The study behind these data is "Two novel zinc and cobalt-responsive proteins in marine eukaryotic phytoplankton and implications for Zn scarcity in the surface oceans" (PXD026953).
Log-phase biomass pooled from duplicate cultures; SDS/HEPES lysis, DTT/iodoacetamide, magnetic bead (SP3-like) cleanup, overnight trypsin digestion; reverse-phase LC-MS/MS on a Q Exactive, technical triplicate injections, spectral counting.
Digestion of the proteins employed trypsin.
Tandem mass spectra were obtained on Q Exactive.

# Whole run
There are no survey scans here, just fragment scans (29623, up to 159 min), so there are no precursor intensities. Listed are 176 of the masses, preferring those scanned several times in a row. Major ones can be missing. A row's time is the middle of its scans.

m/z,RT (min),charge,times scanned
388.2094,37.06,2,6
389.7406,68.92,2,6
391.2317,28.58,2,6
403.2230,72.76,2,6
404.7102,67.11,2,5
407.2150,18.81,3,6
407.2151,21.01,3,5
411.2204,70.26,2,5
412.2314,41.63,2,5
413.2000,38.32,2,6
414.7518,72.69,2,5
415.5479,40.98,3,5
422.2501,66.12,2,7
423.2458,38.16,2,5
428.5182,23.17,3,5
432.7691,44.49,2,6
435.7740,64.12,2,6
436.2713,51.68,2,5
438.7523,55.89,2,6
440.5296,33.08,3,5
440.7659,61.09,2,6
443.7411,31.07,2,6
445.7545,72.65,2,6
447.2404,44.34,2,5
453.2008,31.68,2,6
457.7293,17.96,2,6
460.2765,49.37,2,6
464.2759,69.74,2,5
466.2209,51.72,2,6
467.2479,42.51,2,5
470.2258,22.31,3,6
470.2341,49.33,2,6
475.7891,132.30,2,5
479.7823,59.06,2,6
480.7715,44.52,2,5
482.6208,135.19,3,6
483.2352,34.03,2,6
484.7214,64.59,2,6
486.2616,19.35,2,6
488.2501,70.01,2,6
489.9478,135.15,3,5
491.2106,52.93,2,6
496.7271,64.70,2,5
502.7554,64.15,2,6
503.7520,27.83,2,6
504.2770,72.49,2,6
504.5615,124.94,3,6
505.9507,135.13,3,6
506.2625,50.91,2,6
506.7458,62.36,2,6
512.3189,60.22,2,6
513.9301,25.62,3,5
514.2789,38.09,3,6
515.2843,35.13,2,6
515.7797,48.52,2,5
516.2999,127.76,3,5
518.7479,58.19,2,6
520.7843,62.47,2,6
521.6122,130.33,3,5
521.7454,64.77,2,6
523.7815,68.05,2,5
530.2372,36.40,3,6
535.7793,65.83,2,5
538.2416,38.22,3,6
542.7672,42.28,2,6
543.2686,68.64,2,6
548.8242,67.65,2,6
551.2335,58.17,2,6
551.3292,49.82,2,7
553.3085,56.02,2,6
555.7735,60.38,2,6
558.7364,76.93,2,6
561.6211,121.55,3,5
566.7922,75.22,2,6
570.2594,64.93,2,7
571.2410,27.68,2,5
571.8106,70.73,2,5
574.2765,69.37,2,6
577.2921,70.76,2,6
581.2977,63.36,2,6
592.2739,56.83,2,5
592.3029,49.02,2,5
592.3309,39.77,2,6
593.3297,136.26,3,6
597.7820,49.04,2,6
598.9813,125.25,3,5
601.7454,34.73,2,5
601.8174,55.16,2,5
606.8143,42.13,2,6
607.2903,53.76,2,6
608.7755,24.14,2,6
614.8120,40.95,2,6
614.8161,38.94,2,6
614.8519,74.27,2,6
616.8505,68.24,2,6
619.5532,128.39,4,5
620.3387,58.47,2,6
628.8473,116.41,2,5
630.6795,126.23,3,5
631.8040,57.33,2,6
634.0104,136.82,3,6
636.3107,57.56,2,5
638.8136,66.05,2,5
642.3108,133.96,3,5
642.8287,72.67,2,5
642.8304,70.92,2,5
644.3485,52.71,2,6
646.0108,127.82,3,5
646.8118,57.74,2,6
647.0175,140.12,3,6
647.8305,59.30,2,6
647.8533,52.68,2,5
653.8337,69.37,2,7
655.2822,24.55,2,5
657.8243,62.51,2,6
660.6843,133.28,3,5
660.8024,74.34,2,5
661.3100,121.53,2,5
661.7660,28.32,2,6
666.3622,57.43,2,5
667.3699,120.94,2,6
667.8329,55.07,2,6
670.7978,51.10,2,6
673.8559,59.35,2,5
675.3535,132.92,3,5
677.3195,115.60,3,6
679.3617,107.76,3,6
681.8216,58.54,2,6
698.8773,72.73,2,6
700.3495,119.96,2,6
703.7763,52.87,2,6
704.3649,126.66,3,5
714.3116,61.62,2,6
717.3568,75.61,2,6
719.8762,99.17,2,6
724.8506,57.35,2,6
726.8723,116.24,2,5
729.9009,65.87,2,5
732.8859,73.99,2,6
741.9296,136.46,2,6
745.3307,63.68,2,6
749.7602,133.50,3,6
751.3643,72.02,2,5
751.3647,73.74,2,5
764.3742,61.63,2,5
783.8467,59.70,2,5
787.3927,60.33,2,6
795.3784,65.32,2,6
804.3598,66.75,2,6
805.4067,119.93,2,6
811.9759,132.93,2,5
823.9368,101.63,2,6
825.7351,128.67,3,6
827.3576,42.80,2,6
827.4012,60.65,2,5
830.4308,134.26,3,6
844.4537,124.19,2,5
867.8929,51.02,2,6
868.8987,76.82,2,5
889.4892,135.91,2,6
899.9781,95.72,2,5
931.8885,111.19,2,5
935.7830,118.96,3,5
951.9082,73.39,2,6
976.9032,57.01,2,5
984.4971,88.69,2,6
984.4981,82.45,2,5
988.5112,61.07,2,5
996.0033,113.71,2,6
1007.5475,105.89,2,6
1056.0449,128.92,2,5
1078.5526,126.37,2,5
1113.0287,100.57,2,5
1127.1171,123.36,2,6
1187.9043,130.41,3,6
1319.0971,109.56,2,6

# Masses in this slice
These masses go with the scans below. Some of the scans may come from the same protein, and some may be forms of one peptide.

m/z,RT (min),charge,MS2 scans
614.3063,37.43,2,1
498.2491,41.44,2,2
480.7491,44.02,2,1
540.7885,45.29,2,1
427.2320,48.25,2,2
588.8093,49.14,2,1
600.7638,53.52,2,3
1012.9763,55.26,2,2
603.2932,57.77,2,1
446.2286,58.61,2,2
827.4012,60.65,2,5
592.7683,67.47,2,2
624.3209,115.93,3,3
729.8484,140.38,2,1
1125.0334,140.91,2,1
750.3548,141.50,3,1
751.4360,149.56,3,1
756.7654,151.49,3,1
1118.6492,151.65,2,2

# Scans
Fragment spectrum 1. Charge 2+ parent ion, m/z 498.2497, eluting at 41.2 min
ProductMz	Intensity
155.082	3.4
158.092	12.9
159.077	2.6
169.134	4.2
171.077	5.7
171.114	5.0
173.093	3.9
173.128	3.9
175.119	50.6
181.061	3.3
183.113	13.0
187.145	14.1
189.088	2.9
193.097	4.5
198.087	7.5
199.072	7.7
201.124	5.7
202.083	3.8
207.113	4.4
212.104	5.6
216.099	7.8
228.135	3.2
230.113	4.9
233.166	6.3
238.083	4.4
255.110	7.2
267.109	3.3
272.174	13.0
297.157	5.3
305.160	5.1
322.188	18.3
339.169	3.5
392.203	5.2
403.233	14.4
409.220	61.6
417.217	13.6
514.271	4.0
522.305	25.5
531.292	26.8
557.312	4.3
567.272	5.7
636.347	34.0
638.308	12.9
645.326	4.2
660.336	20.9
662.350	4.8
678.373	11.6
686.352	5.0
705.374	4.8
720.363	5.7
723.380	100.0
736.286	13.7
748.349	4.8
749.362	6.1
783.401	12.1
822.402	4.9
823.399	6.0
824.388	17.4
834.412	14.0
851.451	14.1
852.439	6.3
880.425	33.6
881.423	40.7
Peak assignments: y(1) +R (175.12); y(2) +F (322.19); y(3) +S (409.22); y(4) +L (522.31); y(5) +N (636.35); y(6) +S (723.38); y(1)-NH3 (158.09); y(2)-NH3 (305.16); y(6)-H2O (705.37); y(7)-NH3 (834.41); y(7)-H2O^2+ (417.22); b(3)-H2O (255.11); LS-CO internal (173.13); LS-H2O internal (183.11); SQ-H2O internal (198.09); LS internal (201.12); SN internal (202.08); SQ internal (216.10); NL internal (228.14)
Ranked matches:
* GSQSNLSFR (0.99)
From: Threonine synthase (THAPSDRAFT_269704, B8CBR8, Thalassiosira pseudonana)
Looks chimeric with: LGYEQVER/2 at m/z 497.25, with b(2) (171.11); y(3) (403.23); y(4) (531.29); y(5) (660.34); y(6) (823.40)

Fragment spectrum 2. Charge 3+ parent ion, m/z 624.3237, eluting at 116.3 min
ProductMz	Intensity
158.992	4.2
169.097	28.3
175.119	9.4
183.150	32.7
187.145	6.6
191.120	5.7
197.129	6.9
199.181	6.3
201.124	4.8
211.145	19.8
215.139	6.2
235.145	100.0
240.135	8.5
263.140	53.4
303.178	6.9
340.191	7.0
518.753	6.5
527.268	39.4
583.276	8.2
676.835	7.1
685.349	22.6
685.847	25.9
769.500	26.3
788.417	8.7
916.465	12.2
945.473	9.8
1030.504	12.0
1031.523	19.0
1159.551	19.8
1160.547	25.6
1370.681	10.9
Peak assignments: y(1) +R (175.12); y(2) +Q (303.18); y(4) +SH (527.27); y(7) +EFI (916.47); y(8) +N (1030.50); y(9) +E (1159.55); y(11)^2+ +PI (685.35); b(2) +YV (263.14); y(11)-NH3^2+ (676.84); a(2) (235.15); AP internal (169.10); PI-CO internal (183.15); IS internal (201.12); PI internal (211.15); APA internal (240.14); PIENE internal (583.28); y(11)^2+ iso1 (685.85); y(9) iso1 (1160.55)
Ranked matches:
* YVAPAPIENEFISHQR (0.90)
From: AMP-dependent synthetase/ligase domain-containing protein (THAPSDRAFT_25042, B8CDL6, Thalassiosira pseudonana)

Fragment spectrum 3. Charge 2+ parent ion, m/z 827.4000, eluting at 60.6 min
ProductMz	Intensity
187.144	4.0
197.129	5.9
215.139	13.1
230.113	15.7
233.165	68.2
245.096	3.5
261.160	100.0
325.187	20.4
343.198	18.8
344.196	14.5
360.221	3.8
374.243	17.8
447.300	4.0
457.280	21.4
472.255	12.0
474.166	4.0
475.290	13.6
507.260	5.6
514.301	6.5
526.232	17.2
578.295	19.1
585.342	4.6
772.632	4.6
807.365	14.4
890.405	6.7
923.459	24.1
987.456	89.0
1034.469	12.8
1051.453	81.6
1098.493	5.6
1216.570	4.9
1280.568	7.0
Peak assignments: y(3) +NVK (360.22); y(4) +M[+15.9949] (507.26); y(5) +A (578.30); y(8) +GGD (807.37); y(10) +PM[+15.9949] (1051.45); y(10)^2+ (526.23); y(12) +TQ (1280.57); b(2) +IF (261.16); b(3) +L (374.24); b(4) +T (475.29); y(3)-NH3 (343.20); y(5)-CH4SO (514.30); y(9)-CH4SO (890.41); y(10)-CH4SO (987.46); b(4)-H2O (457.28); b(5)-H2O (585.34); a(2) (233.17); LT-CO internal (187.14); LT-H2O internal (197.13); LT internal (215.14); TQ internal (230.11); PM[+15.9949] internal (245.10); PM[+15.9949]GGD internal (474.17)
Ranked matches:
* IFLTQPM[+15.9949]GGDAM[+15.9949]NVK (0.99)
From: AMP-dependent synthetase/ligase domain-containing protein (THAPSDRAFT_25042, B8CDL6, Thalassiosira pseudonana)

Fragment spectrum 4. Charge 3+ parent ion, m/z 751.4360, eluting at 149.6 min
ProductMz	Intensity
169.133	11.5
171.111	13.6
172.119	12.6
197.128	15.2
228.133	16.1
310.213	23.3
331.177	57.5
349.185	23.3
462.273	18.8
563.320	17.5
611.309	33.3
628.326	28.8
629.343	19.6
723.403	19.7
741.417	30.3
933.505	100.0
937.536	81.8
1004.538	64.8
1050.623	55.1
Peak assignments: y(2) +W[+15.9949]K (349.19); y(3) +L (462.27); y(4) +T (563.32); y(8) (933.51); y(9) +A (1004.54); b(2) +IG (171.11); b(6) (628.33); b(7) +I (741.42); b(9) +PV (937.54); b(10) +L (1050.62); y(2)-H2O (331.18); b(6)-NH3 (611.31); b(7)-H2O (723.40); PV-CO internal (169.13); PV internal (197.13); NL internal (228.13); IPV internal (310.21)
Ranked matches:
* IGTENLIPVLVVAGALETLW[+15.9949]K (0.75)
* another sequence or form (0.25)
From: Fucoxanthin chl a/c light-harvesting protein, major type (Lhcf10, B5YM25, Thalassiosira pseudonana), if the peptide is right

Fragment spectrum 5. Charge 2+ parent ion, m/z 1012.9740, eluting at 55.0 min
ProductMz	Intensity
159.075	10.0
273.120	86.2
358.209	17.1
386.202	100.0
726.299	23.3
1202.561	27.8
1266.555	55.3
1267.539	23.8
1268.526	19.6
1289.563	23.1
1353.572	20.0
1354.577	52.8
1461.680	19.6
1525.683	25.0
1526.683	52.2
Peak assignments: y(6) (726.30); y(11) (1266.56); y(12) +S (1353.57); y(14) +TA (1525.68); b(2) +SA (159.08); b(3) +N (273.12); b(4) +L (386.20); a(4) (358.21); y(12) iso1 (1354.58); y(14) iso1 (1526.68)
Ranked matches:
* SANLITASPNETVSNC[+57.0215]M[+15.9949]AK at M+1 (0.90)
From: CBS domain-containing protein (THAPSDRAFT_268840, B8C203, Thalassiosira pseudonana)

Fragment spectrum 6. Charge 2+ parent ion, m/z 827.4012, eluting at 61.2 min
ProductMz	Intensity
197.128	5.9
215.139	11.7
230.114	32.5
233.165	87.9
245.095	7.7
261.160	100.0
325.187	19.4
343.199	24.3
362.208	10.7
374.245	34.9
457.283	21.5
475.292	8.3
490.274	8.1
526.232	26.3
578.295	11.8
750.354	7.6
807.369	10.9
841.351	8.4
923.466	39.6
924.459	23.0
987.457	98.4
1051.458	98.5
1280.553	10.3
Same precursor as scan 3. Recurring here: that scan's b(2), b(3), b(4), y(5), y(8), y(10), y(10)^2+ and y(12).
Peak assignments: y(5) (578.30); y(8) +GGD (807.37); y(10) +PM[+15.9949] (1051.46); y(10)^2+ (526.23); y(12) +TQ (1280.55); b(2) +IF (261.16); b(3) +L (374.25); b(4) +T (475.29); y(3)-NH3 (343.20); y(10)-CH4SO (987.46); b(4)-H2O (457.28); a(2) (233.17); LT-H2O internal (197.13); LT internal (215.14); TQ internal (230.11); PM[+15.9949] internal (245.10); FLT internal (362.21)
Ranked matches:
* IFLTQPM[+15.9949]GGDAM[+15.9949]NVK (0.99)
From: AMP-dependent synthetase/ligase domain-containing protein (THAPSDRAFT_25042, B8CDL6, Thalassiosira pseudonana)

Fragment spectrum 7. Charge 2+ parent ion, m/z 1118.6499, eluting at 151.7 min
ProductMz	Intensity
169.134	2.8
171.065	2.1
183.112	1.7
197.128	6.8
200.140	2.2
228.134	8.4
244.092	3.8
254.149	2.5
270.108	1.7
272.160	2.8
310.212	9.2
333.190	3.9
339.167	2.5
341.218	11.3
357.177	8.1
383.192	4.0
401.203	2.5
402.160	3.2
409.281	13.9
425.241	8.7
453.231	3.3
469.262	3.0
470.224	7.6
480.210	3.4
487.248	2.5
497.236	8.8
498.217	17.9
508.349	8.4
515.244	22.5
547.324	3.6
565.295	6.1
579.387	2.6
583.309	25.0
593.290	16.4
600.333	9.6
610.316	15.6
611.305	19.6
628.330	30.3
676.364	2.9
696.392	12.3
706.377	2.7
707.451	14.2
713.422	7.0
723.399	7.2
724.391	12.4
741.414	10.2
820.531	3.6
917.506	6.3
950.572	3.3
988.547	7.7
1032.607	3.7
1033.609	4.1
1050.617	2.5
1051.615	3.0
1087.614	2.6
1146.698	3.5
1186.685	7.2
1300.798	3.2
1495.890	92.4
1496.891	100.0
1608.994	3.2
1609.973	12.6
Peak assignments: y(2) +WK (333.19); y(4) +TL (547.32); y(5) +E (676.36); y(8) +GAL (917.51); y(9) +A (988.55); y(10) +V (1087.61); y(11) +V (1186.69); y(14) +PVL (1495.89); y(19)^2+ (1033.61); b(3) +IGT (272.16); b(4) +E (401.20); b(5) +N (515.24); b(6) +L (628.33); b(7) +I (741.41); b(10) +PVL (1050.62); b(3)-H2O (254.15); b(4)-H2O (383.19); b(5)-H2O (497.24); b(5)-NH3 (498.22); b(6)-H2O (610.32); b(6)-NH3 (611.31); b(7)-H2O (723.40); b(7)-NH3 (724.39); b(10)-H2O (1032.61); a(5) (487.25); a(6) (600.33); a(7) (713.42); PV-CO internal (169.13); PV internal (197.13); NL-CO internal (200.14); NL internal (228.13); EN internal (244.09); IPV internal (310.21); ENL-H2O internal (339.17); NLI internal (341.22); ENL internal (357.18); GTEN internal (402.16); PVLV internal (409.28); PVLVV internal (508.35); PVLVVA internal (579.39); b(10) iso1 (1051.62); y(14) iso1 (1496.89)
Ranked matches:
* IGTENLIPVLVVAGALETLWK (0.99)
From: Fucoxanthin chl a/c light-harvesting protein, major type (Lhcf10, B5YM25, Thalassiosira pseudonana)

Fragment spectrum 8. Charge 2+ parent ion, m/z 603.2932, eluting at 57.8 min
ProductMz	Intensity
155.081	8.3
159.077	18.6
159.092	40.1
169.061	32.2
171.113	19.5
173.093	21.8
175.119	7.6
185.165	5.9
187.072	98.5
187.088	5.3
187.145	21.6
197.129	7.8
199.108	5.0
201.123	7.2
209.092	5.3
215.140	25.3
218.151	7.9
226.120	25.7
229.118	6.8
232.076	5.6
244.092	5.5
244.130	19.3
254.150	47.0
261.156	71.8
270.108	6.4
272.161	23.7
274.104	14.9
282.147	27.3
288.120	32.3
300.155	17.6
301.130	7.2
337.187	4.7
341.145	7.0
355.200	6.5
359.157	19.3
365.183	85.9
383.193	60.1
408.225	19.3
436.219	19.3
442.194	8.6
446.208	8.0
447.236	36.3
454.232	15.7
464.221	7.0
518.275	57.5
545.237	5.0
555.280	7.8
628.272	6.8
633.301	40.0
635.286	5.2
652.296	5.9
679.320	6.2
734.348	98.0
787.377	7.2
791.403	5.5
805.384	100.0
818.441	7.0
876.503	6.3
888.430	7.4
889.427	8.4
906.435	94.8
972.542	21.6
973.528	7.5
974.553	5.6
Peak assignments: y(2) +NK (261.16); y(3) +W (447.24); y(4) +A (518.28); y(5) +D (633.30); y(6) +T (734.35); y(7) +A (805.38); y(8) +T (906.44); b(2) +EG (187.07); b(3) +L (300.16); y(2)-NH3 (244.13); y(7)-H2O (787.38); y(8)-H2O (888.43); b(2)-H2O (169.06); b(3)-H2O (282.15); b(4)-H2O (383.19); b(5)-H2O (454.23); b(6)-H2O (555.28); a(2) (159.08); a(3) (272.16); TA-H2O internal (155.08); GL internal (171.11); TA internal (173.09); LT-CO internal (187.15); LT-H2O internal (197.13); LT internal (215.14); ATD-H2O internal (270.11); ATD internal (288.12); WN internal (301.13); ATDA internal (359.16); W immonium (159.09); y(8)-H2O iso1 (889.43)
Ranked matches:
* EGLTATDAWNK (0.99)
From: CBS domain-containing protein (THAPSDRAFT_268840, B8C203, Thalassiosira pseudonana)

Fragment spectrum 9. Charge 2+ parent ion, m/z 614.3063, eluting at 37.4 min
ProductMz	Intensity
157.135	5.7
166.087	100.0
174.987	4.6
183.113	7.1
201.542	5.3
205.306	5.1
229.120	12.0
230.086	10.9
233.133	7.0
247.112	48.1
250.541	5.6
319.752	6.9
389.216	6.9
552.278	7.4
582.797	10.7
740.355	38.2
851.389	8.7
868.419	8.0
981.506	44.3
Peak assignments: y(4) (389.22); y(5) +Y (552.28); y(7) +ST (740.36); y(8) +Q (868.42); y(9) +L (981.51); b(2) +VM[+15.9949] (247.11); y(8)-NH3 (851.39); b(2)-CH4SO (183.11)
Ranked matches:
* VM[+15.9949]LQSTYGNAK (0.99)
From: Mitochondrial carrier protein (THAPSDRAFT_38890, B8CGK8, Thalassiosira pseudonana)

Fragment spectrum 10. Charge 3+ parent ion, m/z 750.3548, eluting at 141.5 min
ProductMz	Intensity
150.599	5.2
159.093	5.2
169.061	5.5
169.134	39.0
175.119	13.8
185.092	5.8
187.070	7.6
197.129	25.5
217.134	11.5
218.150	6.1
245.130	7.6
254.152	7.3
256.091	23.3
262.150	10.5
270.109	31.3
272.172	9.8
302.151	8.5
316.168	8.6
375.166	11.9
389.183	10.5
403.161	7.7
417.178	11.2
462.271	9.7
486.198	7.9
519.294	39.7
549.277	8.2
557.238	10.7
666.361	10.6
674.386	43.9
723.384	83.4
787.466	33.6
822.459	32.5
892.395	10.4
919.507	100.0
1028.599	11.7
Peak assignments: y(2) +AK (218.15); y(4) +PF (462.27); y(5) +G (519.29); y(6) +F (666.36); y(7) +G (723.38); y(8) +V (822.46); y(9) +P (919.51); b(2) +EG (187.07); b(2)-H2O (169.06); b(3)-H2O (256.09); b(4)-H2O (403.16); b(6)-H2O (557.24); PV-CO internal (169.13); PV internal (197.13); FP-CO internal (217.13); FP internal (245.13); PVG internal (254.15); PGD internal (270.11); FPG internal (302.15); PFA internal (316.17); GSFP internal (389.18); FPGD internal (417.18)
Ranked matches:
* EGSFPGDFSATSFPVGFGPFAK (0.90)
From: Fucoxanthin chl a/c light-harvesting protein, major type (Lhcf10, B5YM25, Thalassiosira pseudonana)

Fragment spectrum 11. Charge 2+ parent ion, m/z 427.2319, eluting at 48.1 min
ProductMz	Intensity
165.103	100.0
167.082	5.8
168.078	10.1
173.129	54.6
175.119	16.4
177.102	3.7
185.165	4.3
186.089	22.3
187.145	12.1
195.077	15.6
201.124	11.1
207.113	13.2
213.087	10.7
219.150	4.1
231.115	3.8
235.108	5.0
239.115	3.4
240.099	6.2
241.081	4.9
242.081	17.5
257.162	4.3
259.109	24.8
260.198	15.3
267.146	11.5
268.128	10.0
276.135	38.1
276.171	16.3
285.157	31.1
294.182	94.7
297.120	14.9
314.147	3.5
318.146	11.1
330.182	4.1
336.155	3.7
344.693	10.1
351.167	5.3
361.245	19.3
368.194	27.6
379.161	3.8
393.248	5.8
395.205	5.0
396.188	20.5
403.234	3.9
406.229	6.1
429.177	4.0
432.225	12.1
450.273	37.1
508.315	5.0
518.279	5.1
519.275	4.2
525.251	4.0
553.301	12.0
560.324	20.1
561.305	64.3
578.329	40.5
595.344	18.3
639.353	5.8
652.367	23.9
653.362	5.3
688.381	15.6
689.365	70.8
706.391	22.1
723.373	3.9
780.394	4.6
Peak assignments: y(2) +FK (294.18); y(3) +V (393.25); y(4) +G (450.27); y(5) +Q (578.33); y(6) +Q (706.39); b(2) +FQ (276.14); y(2)-H2O (276.17); y(5)-NH3 (561.31); y(6)-NH3 (689.37); b(2)-NH3 (259.11); QGV internal (285.16); QQG internal (314.15); QGVF internal (432.23)
Ranked matches:
* FQQGVFK (0.99)
From: AMP-dependent synthetase/ligase domain-containing protein (THAPSDRAFT_25042, B8CDL6, Thalassiosira pseudonana)

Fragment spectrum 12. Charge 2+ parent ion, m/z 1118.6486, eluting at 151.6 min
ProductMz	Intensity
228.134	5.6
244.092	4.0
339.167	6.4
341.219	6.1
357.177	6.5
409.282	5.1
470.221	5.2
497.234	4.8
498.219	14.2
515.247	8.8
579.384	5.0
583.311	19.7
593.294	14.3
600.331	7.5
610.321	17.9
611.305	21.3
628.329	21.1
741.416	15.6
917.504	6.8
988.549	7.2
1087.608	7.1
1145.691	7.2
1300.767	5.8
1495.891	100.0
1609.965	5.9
Same precursor as scan 7 and at about the same time. Shared peaks include scan 7's b(5), b(6), b(7), y(8), y(9), y(10) and y(14).
Peak assignments: y(8) (917.50); y(9) +A (988.55); y(10) +V (1087.61); y(14) (1495.89); b(5) (515.25); b(6) +L (628.33); b(7) +I (741.42); b(5)-H2O (497.23); b(5)-NH3 (498.22); b(6)-H2O (610.32); b(6)-NH3 (611.31); NL internal (228.13); EN internal (244.09); ENL-H2O internal (339.17); NLI internal (341.22); ENL internal (357.18); PVLV internal (409.28); PVLVVA internal (579.38)
Ranked matches:
* IGTENLIPVLVVAGALETLWK (0.90)
From: Fucoxanthin chl a/c light-harvesting protein, major type (Lhcf10, B5YM25, Thalassiosira pseudonana)

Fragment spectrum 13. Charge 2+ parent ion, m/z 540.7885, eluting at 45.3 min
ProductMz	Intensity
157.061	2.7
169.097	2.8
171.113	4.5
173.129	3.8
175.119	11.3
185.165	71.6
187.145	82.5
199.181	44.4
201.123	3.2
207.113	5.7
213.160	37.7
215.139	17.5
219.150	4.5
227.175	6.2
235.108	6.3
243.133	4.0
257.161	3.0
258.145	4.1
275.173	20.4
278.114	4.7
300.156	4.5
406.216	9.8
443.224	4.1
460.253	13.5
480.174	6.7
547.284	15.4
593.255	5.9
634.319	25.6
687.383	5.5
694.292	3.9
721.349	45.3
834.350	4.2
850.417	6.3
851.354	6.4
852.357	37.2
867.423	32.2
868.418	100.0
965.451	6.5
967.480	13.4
Peak assignments: y(1) +R (175.12); y(4) +PST (460.25); y(5) +S (547.28); y(6) +S (634.32); y(7) +S (721.35); y(8) +F (868.42); y(9) +V (967.48); b(2) +IV (213.16); y(4)-NH3 (443.22); a(2) (185.17); FS-CO internal (207.11); FS internal (235.11)
Ranked matches:
* IVFSSSPSTR (0.50)
* LVFSSSPSTR (0.50)
Mass alone cannot separate the I and L versions.
From: 3-beta hydroxysteroid dehydrogenase/isomerase domain-containing protein (THAPSDRAFT_4552, B8BZL6, Thalassiosira pseudonana)

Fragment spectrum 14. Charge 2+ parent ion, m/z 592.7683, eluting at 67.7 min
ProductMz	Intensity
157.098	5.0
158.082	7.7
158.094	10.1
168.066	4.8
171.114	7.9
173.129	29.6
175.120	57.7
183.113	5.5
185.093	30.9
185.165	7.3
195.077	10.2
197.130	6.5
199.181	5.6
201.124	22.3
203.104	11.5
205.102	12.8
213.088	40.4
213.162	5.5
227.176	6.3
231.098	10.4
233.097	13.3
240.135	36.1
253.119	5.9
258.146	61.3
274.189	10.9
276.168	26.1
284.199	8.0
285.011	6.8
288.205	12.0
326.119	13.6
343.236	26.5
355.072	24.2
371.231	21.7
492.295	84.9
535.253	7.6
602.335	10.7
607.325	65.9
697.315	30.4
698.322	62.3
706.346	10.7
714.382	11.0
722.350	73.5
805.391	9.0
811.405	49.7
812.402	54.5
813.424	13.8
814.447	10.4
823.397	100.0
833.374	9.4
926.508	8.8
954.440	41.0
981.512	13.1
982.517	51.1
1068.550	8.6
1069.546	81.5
Peak assignments: y(1) +R (175.12); y(2) +L (288.21); y(4) +GF (492.30); y(5) +D (607.33); y(6) +D (722.35); y(7) +T (823.40); y(8) +M (954.44); b(2) +ET (231.10); y(1)-NH3 (158.09); y(7)-H2O (805.39); b(2)-H2O (213.09); a(2) (203.10)
Ranked matches:
* ETMTDDGFLR (0.99)
From: AMP-dependent synthetase/ligase domain-containing protein (THAPSDRAFT_25042, B8CDL6, Thalassiosira pseudonana)

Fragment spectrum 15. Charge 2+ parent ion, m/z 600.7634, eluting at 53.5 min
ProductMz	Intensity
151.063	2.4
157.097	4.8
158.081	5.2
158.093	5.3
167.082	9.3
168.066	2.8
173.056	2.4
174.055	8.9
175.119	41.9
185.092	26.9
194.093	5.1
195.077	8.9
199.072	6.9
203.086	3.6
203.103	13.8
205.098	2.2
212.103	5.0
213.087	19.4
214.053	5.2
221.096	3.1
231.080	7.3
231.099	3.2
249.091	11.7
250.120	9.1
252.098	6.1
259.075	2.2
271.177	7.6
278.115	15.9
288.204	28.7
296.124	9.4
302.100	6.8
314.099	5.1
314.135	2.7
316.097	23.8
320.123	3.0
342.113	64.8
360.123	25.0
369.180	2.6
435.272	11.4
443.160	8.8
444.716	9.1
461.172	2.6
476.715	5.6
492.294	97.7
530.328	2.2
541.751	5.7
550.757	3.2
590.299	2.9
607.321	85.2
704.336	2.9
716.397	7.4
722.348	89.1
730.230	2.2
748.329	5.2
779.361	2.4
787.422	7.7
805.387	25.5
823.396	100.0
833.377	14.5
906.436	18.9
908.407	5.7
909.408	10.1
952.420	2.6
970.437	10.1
Against scan 14, this peptide measures about 15.99 Da heavier. The peaks in common include that scan's b(2), y(1), y(2), y(4), y(5), y(6) and y(7). Shifted by that mass: scan 14's y(8) to 970.44.
Peak assignments: y(1) +R (175.12); y(2) +L (288.20); y(3) +F (435.27); y(4) +G (492.29); y(5) +D (607.32); y(6) +D (722.35); y(7) +T (823.40); y(8) +M[+15.9949] (970.44); b(2) +ET (231.10); y(1)-NH3 (158.09); y(2)-NH3 (271.18); y(5)-NH3 (590.30); y(6)-H2O (704.34); y(7)-H2O (805.39); y(8)-CH4SO (906.44); y(8)-H2O (952.42); y(8)-H2O^2+ (476.72); b(2)-H2O (213.09); b(3)-CH4SO (314.14); b(3)-H2O (360.12); b(4)-H2O (461.17); a(2) (203.10); DG internal (173.06); GF internal (205.10); TM[+15.9949]-CO internal (221.10); TM[+15.9949]-H2O internal (231.08); TM[+15.9949] internal (249.09); DGF internal (320.12)
Ranked matches:
* ETM[+15.9949]TDDGFLR (0.99)
From: AMP-dependent synthetase/ligase domain-containing protein (THAPSDRAFT_25042, B8CDL6, Thalassiosira pseudonana)

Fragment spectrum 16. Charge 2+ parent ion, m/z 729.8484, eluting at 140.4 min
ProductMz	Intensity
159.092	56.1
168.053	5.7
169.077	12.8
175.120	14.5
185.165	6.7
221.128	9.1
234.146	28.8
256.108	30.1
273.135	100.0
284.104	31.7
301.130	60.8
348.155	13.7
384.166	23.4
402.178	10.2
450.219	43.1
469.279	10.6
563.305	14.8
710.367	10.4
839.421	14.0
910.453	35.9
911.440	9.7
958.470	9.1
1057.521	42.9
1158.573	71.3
Peak assignments: y(2) +SK (234.15); y(4) +SE (450.22); y(5) +L (563.31); y(6) +F (710.37); y(7) +E (839.42); y(8) +A (910.45); y(9) +F (1057.52); y(10) +T (1158.57); b(2) +NW (301.13); b(3) +T (402.18); b(2)-NH3 (284.10); b(3)-H2O (384.17); a(2) (273.14); FAE internal (348.16); W immonium (159.09)
Ranked matches:
* NWTFAEFLSESK (0.99)
From: AMP-dependent synthetase/ligase domain-containing protein (THAPSDRAFT_25042, B8CDL6, Thalassiosira pseudonana)

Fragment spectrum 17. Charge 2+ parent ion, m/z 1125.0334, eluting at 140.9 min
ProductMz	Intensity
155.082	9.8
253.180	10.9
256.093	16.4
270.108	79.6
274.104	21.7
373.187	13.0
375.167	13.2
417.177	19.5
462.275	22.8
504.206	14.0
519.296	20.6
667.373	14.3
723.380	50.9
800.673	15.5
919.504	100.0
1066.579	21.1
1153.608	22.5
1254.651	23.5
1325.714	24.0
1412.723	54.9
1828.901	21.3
Same neutral mass as scan 10, at another charge. Shared peaks include that scan's y(4), y(5), y(7) and y(9).
Peak assignments: y(4) (462.28); y(5) +G (519.30); y(7) +GF (723.38); y(9) +PV (919.50); y(10) +F (1066.58); y(11) +S (1153.61); y(12) +T (1254.65); y(13) +A (1325.71); y(14) +S (1412.72); y(18) (1828.90); b(3) +EGS (274.10); b(3)-H2O (256.09); PG internal (155.08); PGD internal (270.11); GPFA internal (373.19); FPGD internal (417.18)
Ranked matches:
* EGSFPGDFSATSFPVGFGPFAK (0.99)
From: Fucoxanthin chl a/c light-harvesting protein, major type (Lhcf10, B5YM25, Thalassiosira pseudonana)

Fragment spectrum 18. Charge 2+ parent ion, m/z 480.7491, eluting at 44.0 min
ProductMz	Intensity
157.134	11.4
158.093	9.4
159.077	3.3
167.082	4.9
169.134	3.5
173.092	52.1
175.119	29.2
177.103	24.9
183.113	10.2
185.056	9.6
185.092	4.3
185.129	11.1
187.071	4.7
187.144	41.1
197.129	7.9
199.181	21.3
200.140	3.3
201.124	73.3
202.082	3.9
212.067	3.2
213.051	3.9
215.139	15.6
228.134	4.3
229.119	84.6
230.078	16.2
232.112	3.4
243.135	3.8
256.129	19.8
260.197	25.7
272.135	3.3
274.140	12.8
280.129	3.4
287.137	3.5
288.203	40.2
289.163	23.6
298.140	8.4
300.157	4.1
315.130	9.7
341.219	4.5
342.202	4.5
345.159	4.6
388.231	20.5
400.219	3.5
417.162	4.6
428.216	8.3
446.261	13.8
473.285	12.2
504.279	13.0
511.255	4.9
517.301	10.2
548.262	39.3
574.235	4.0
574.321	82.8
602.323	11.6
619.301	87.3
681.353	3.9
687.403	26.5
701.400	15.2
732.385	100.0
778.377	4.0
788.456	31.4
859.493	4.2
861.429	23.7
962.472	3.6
Peak assignments: y(1) +R (175.12); y(3) +GG (289.16); y(4) +V (388.23); y(5) +C[+57.0215] (548.26); y(6) +A (619.30); y(7) +L (732.39); y(8) +E (861.43); b(2) +VE (229.12); b(3) +L (342.20); y(1)-NH3 (158.09); y(3)-NH3 (272.14); a(2) (201.12); LA-CO internal (157.13); LA internal (185.13); EL-CO internal (215.14); EL internal (243.14); LAC[+57.0215] internal (345.16)
Ranked matches:
* VELAC[+57.0215]VGGR (0.99)
From: AMP-dependent synthetase/ligase domain-containing protein (THAPSDRAFT_25042, B8CDL6, Thalassiosira pseudonana)
Looks chimeric with: TATLGAGELK/2 at m/z 480.77, with b(2) (173.09); y(2) (260.20); b(3) (274.14); y(4) (446.26); y(5) (517.30); y(6) (574.32); y(7) (687.40); y(8) (788.46); y(9) (859.49)

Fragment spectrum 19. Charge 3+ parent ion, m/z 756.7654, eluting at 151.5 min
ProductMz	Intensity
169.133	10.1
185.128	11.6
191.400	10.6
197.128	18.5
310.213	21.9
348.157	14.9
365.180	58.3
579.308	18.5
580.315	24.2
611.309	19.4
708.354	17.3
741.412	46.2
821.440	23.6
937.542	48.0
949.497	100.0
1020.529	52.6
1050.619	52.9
Peak assignments: y(2) +W[+31.9898]K (365.18); y(4) +TL (579.31); y(5) +E (708.35); y(6) +L (821.44); y(8) +GA (949.50); y(9) +A (1020.53); b(7) (741.41); b(9) +PV (937.54); b(10) +L (1050.62); y(2)-NH3 (348.16); b(6)-NH3 (611.31); PV-CO internal (169.13); AL internal (185.13); PV internal (197.13); IPV internal (310.21)
Ranked matches:
* IGTENLIPVLVVAGALETLW[+31.9898]K (0.40)
* another sequence or form (0.60)
From: Fucoxanthin chl a/c light-harvesting protein, major type (Lhcf10, B5YM25, Thalassiosira pseudonana), if the peptide is right

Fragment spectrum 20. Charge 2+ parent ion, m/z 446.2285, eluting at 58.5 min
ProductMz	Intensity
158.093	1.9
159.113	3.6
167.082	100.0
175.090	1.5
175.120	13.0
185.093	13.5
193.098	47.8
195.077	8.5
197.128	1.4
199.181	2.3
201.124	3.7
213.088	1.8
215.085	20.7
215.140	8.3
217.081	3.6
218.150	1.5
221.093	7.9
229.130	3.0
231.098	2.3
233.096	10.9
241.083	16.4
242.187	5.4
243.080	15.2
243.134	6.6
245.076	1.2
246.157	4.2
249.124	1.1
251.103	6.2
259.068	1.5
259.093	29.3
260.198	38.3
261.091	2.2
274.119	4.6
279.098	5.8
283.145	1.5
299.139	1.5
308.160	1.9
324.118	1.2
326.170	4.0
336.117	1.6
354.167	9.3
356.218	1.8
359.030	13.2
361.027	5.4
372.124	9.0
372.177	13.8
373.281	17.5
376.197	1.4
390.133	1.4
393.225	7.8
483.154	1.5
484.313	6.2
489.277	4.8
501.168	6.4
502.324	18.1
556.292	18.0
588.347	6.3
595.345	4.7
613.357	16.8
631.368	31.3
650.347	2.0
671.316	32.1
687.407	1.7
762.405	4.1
Peak assignments: y(2) +LK (260.20); y(3) +L (373.28); y(4) +E (502.32); y(5) +E (631.37); y(6) +M (762.41); b(2) +EM (261.09); b(3) +E (390.13); y(2)-H2O (242.19); y(4)-H2O (484.31); y(5)-H2O (613.36); b(2)-H2O (243.08); b(3)-H2O (372.12); b(4)-H2O (501.17); a(2) (233.10); EEL-H2O internal (354.17); ELL internal (356.22); EEL internal (372.18)
Ranked matches:
* EMEELLK (0.99)
From: AMP-dependent synthetase/ligase domain-containing protein (THAPSDRAFT_25042, B8CDL6, Thalassiosira pseudonana)
Looks chimeric with: GYDYFAR/2 at m/z 446.20, with y(1) (175.12); b(2) (221.09); y(2) (246.16); b(3) (336.12); y(3) (393.23); y(4) (556.29); y(5) (671.32)

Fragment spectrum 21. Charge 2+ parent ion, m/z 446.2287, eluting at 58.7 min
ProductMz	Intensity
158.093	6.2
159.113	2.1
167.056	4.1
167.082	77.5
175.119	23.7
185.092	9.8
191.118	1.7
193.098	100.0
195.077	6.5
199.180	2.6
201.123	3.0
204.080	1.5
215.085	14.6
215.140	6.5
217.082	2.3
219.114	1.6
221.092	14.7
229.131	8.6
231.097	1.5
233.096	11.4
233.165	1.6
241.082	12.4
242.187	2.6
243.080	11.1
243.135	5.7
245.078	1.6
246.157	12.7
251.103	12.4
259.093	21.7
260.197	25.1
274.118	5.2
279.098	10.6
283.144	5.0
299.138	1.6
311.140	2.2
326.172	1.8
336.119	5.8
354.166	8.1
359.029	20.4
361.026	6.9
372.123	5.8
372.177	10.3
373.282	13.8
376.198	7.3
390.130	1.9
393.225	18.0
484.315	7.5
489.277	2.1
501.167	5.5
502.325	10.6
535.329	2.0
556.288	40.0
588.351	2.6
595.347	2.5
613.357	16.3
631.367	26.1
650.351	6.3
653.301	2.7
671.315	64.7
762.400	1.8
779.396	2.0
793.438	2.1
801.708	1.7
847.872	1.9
The same precursor as scan 20 and at about the same time. The peaks in common include scan 20's b(3), y(2), y(3), y(4) and y(5).
Peak assignments: y(2) +LK (260.20); y(3) +L (373.28); y(4) +E (502.33); y(5) +E (631.37); b(3) +EME (390.13); y(2)-H2O (242.19); y(4)-H2O (484.32); y(5)-H2O (613.36); b(2)-H2O (243.08); b(3)-H2O (372.12); b(4)-H2O (501.17); a(2) (233.10)
Ranked matches:
* EMEELLK (0.99)
From: AMP-dependent synthetase/ligase domain-containing protein (THAPSDRAFT_25042, B8CDL6, Thalassiosira pseudonana)
Looks chimeric with: GYDYFAR/2 at m/z 446.20, with y(1) (175.12); b(2) (221.09); y(2) (246.16); b(3) (336.12); y(3) (393.23); y(4) (556.29); y(5) (671.32)

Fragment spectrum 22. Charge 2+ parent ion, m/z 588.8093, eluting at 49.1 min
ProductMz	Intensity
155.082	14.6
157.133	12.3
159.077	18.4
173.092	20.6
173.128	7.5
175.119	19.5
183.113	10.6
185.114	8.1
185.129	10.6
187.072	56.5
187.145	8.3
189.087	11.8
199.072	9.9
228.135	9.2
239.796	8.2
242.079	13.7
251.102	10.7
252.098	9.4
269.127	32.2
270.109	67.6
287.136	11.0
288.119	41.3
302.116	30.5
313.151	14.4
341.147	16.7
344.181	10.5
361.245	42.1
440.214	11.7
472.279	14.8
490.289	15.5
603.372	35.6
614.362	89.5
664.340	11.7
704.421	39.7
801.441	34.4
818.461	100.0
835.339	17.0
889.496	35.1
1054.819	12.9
Peak assignments: y(3) +TIK (361.25); y(4) +E (490.29); y(5) +L (603.37); y(6) +T (704.42); y(7) +N (818.46); y(8) +A (889.50); b(2) +AD (187.07); b(3) +T (288.12); y(4)-H2O (472.28); y(7)-NH3 (801.44); b(3)-H2O (270.11); b(4)-H2O (341.15); a(2) (159.08); TA-H2O internal (155.08); TA internal (173.09); TAN-H2O internal (269.13); TAN internal (287.14); TLE internal (344.18)
Ranked matches:
* ADTANTLETIK (0.99)
From: Threonine synthase (THAPSDRAFT_269704, B8CBR8, Thalassiosira pseudonana)

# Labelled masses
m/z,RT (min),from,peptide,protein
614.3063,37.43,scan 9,VM[+15.9949]LQSTYGNAK,Mitochondrial carrier protein (B8CGK8)
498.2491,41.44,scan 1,GSQSNLSFR,Threonine synthase (B8CBR8)
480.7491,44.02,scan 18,VELAC[+57.0215]VGGR,AMP-dependent synthetase/ligase domain-containing protein (B8CDL6)
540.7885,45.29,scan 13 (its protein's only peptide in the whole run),IVFSSSPSTR (I or L uncertain),3-beta hydroxysteroid dehydrogenase/isomerase domain-containing protein (B8BZL6) (rests on one peptide)
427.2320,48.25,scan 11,FQQGVFK,AMP-dependent synthetase/ligase domain-containing protein (B8CDL6)
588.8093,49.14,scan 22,ADTANTLETIK,Threonine synthase (B8CBR8)
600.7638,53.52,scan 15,ETM[+15.9949]TDDGFLR,AMP-dependent synthetase/ligase domain-containing protein (B8CDL6)
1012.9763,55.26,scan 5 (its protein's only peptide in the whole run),SANLITASPNETVSNC[+57.0215]M[+15.9949]AK at M+1,CBS domain-containing protein (B8C203) (rests on one peptide)
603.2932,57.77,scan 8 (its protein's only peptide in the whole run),EGLTATDAWNK,CBS domain-containing protein (B8C203) (rests on one peptide)
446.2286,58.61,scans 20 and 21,EMEELLK,AMP-dependent synthetase/ligase domain-containing protein (B8CDL6)
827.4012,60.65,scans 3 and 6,IFLTQPM[+15.9949]GGDAM[+15.9949]NVK,AMP-dependent synthetase/ligase domain-containing protein (B8CDL6)
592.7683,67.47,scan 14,ETMTDDGFLR,AMP-dependent synthetase/ligase domain-containing protein (B8CDL6)
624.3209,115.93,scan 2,YVAPAPIENEFISHQR,AMP-dependent synthetase/ligase domain-containing protein (B8CDL6)
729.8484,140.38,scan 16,NWTFAEFLSESK,AMP-dependent synthetase/ligase domain-containing protein (B8CDL6)
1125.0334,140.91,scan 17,EGSFPGDFSATSFPVGFGPFAK,Lhcf10
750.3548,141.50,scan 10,EGSFPGDFSATSFPVGFGPFAK,Lhcf10
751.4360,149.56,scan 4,IGTENLIPVLVVAGALETLW[+15.9949]K (uncertain),"Lhcf10, if the peptide is right"
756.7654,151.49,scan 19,IGTENLIPVLVVAGALETLW[+31.9898]K (only a guess),"Lhcf10, if the peptide is right"
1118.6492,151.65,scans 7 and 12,IGTENLIPVLVVAGALETLWK,Lhcf10

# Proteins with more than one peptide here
- Scans 1 and 22: 2 peptides of Threonine synthase (THAPSDRAFT_269704, B8CBR8, Thalassiosira pseudonana). These scans cover residues 13-21 and 373-383 of its 509 residues.
- Scans 2, 3, 6, 11, 14, 15, 16, 18, 20 and 21: 7 peptides of AMP-dependent synthetase/ligase domain-containing protein (THAPSDRAFT_25042, B8CDL6, Thalassiosira pseudonana). These scans cover residues 29-55, 278-284, 405-414, 444-468 and 498-504 of its 567 residues.
- Scans 5 and 8: 2 peptides of CBS domain-containing protein (THAPSDRAFT_268840, B8C203, Thalassiosira pseudonana). These scans cover residues 36-46 and 118-136 of its 192 residues.
- Scans 7, 10, 12 and 17: 2 peptides of Fucoxanthin chl a/c light-harvesting protein, major type (Lhcf10, B5YM25, Thalassiosira pseudonana). These scans cover residues 106-126 and 129-150 of its 201 residues. Scans 4 and 19 may belong here too.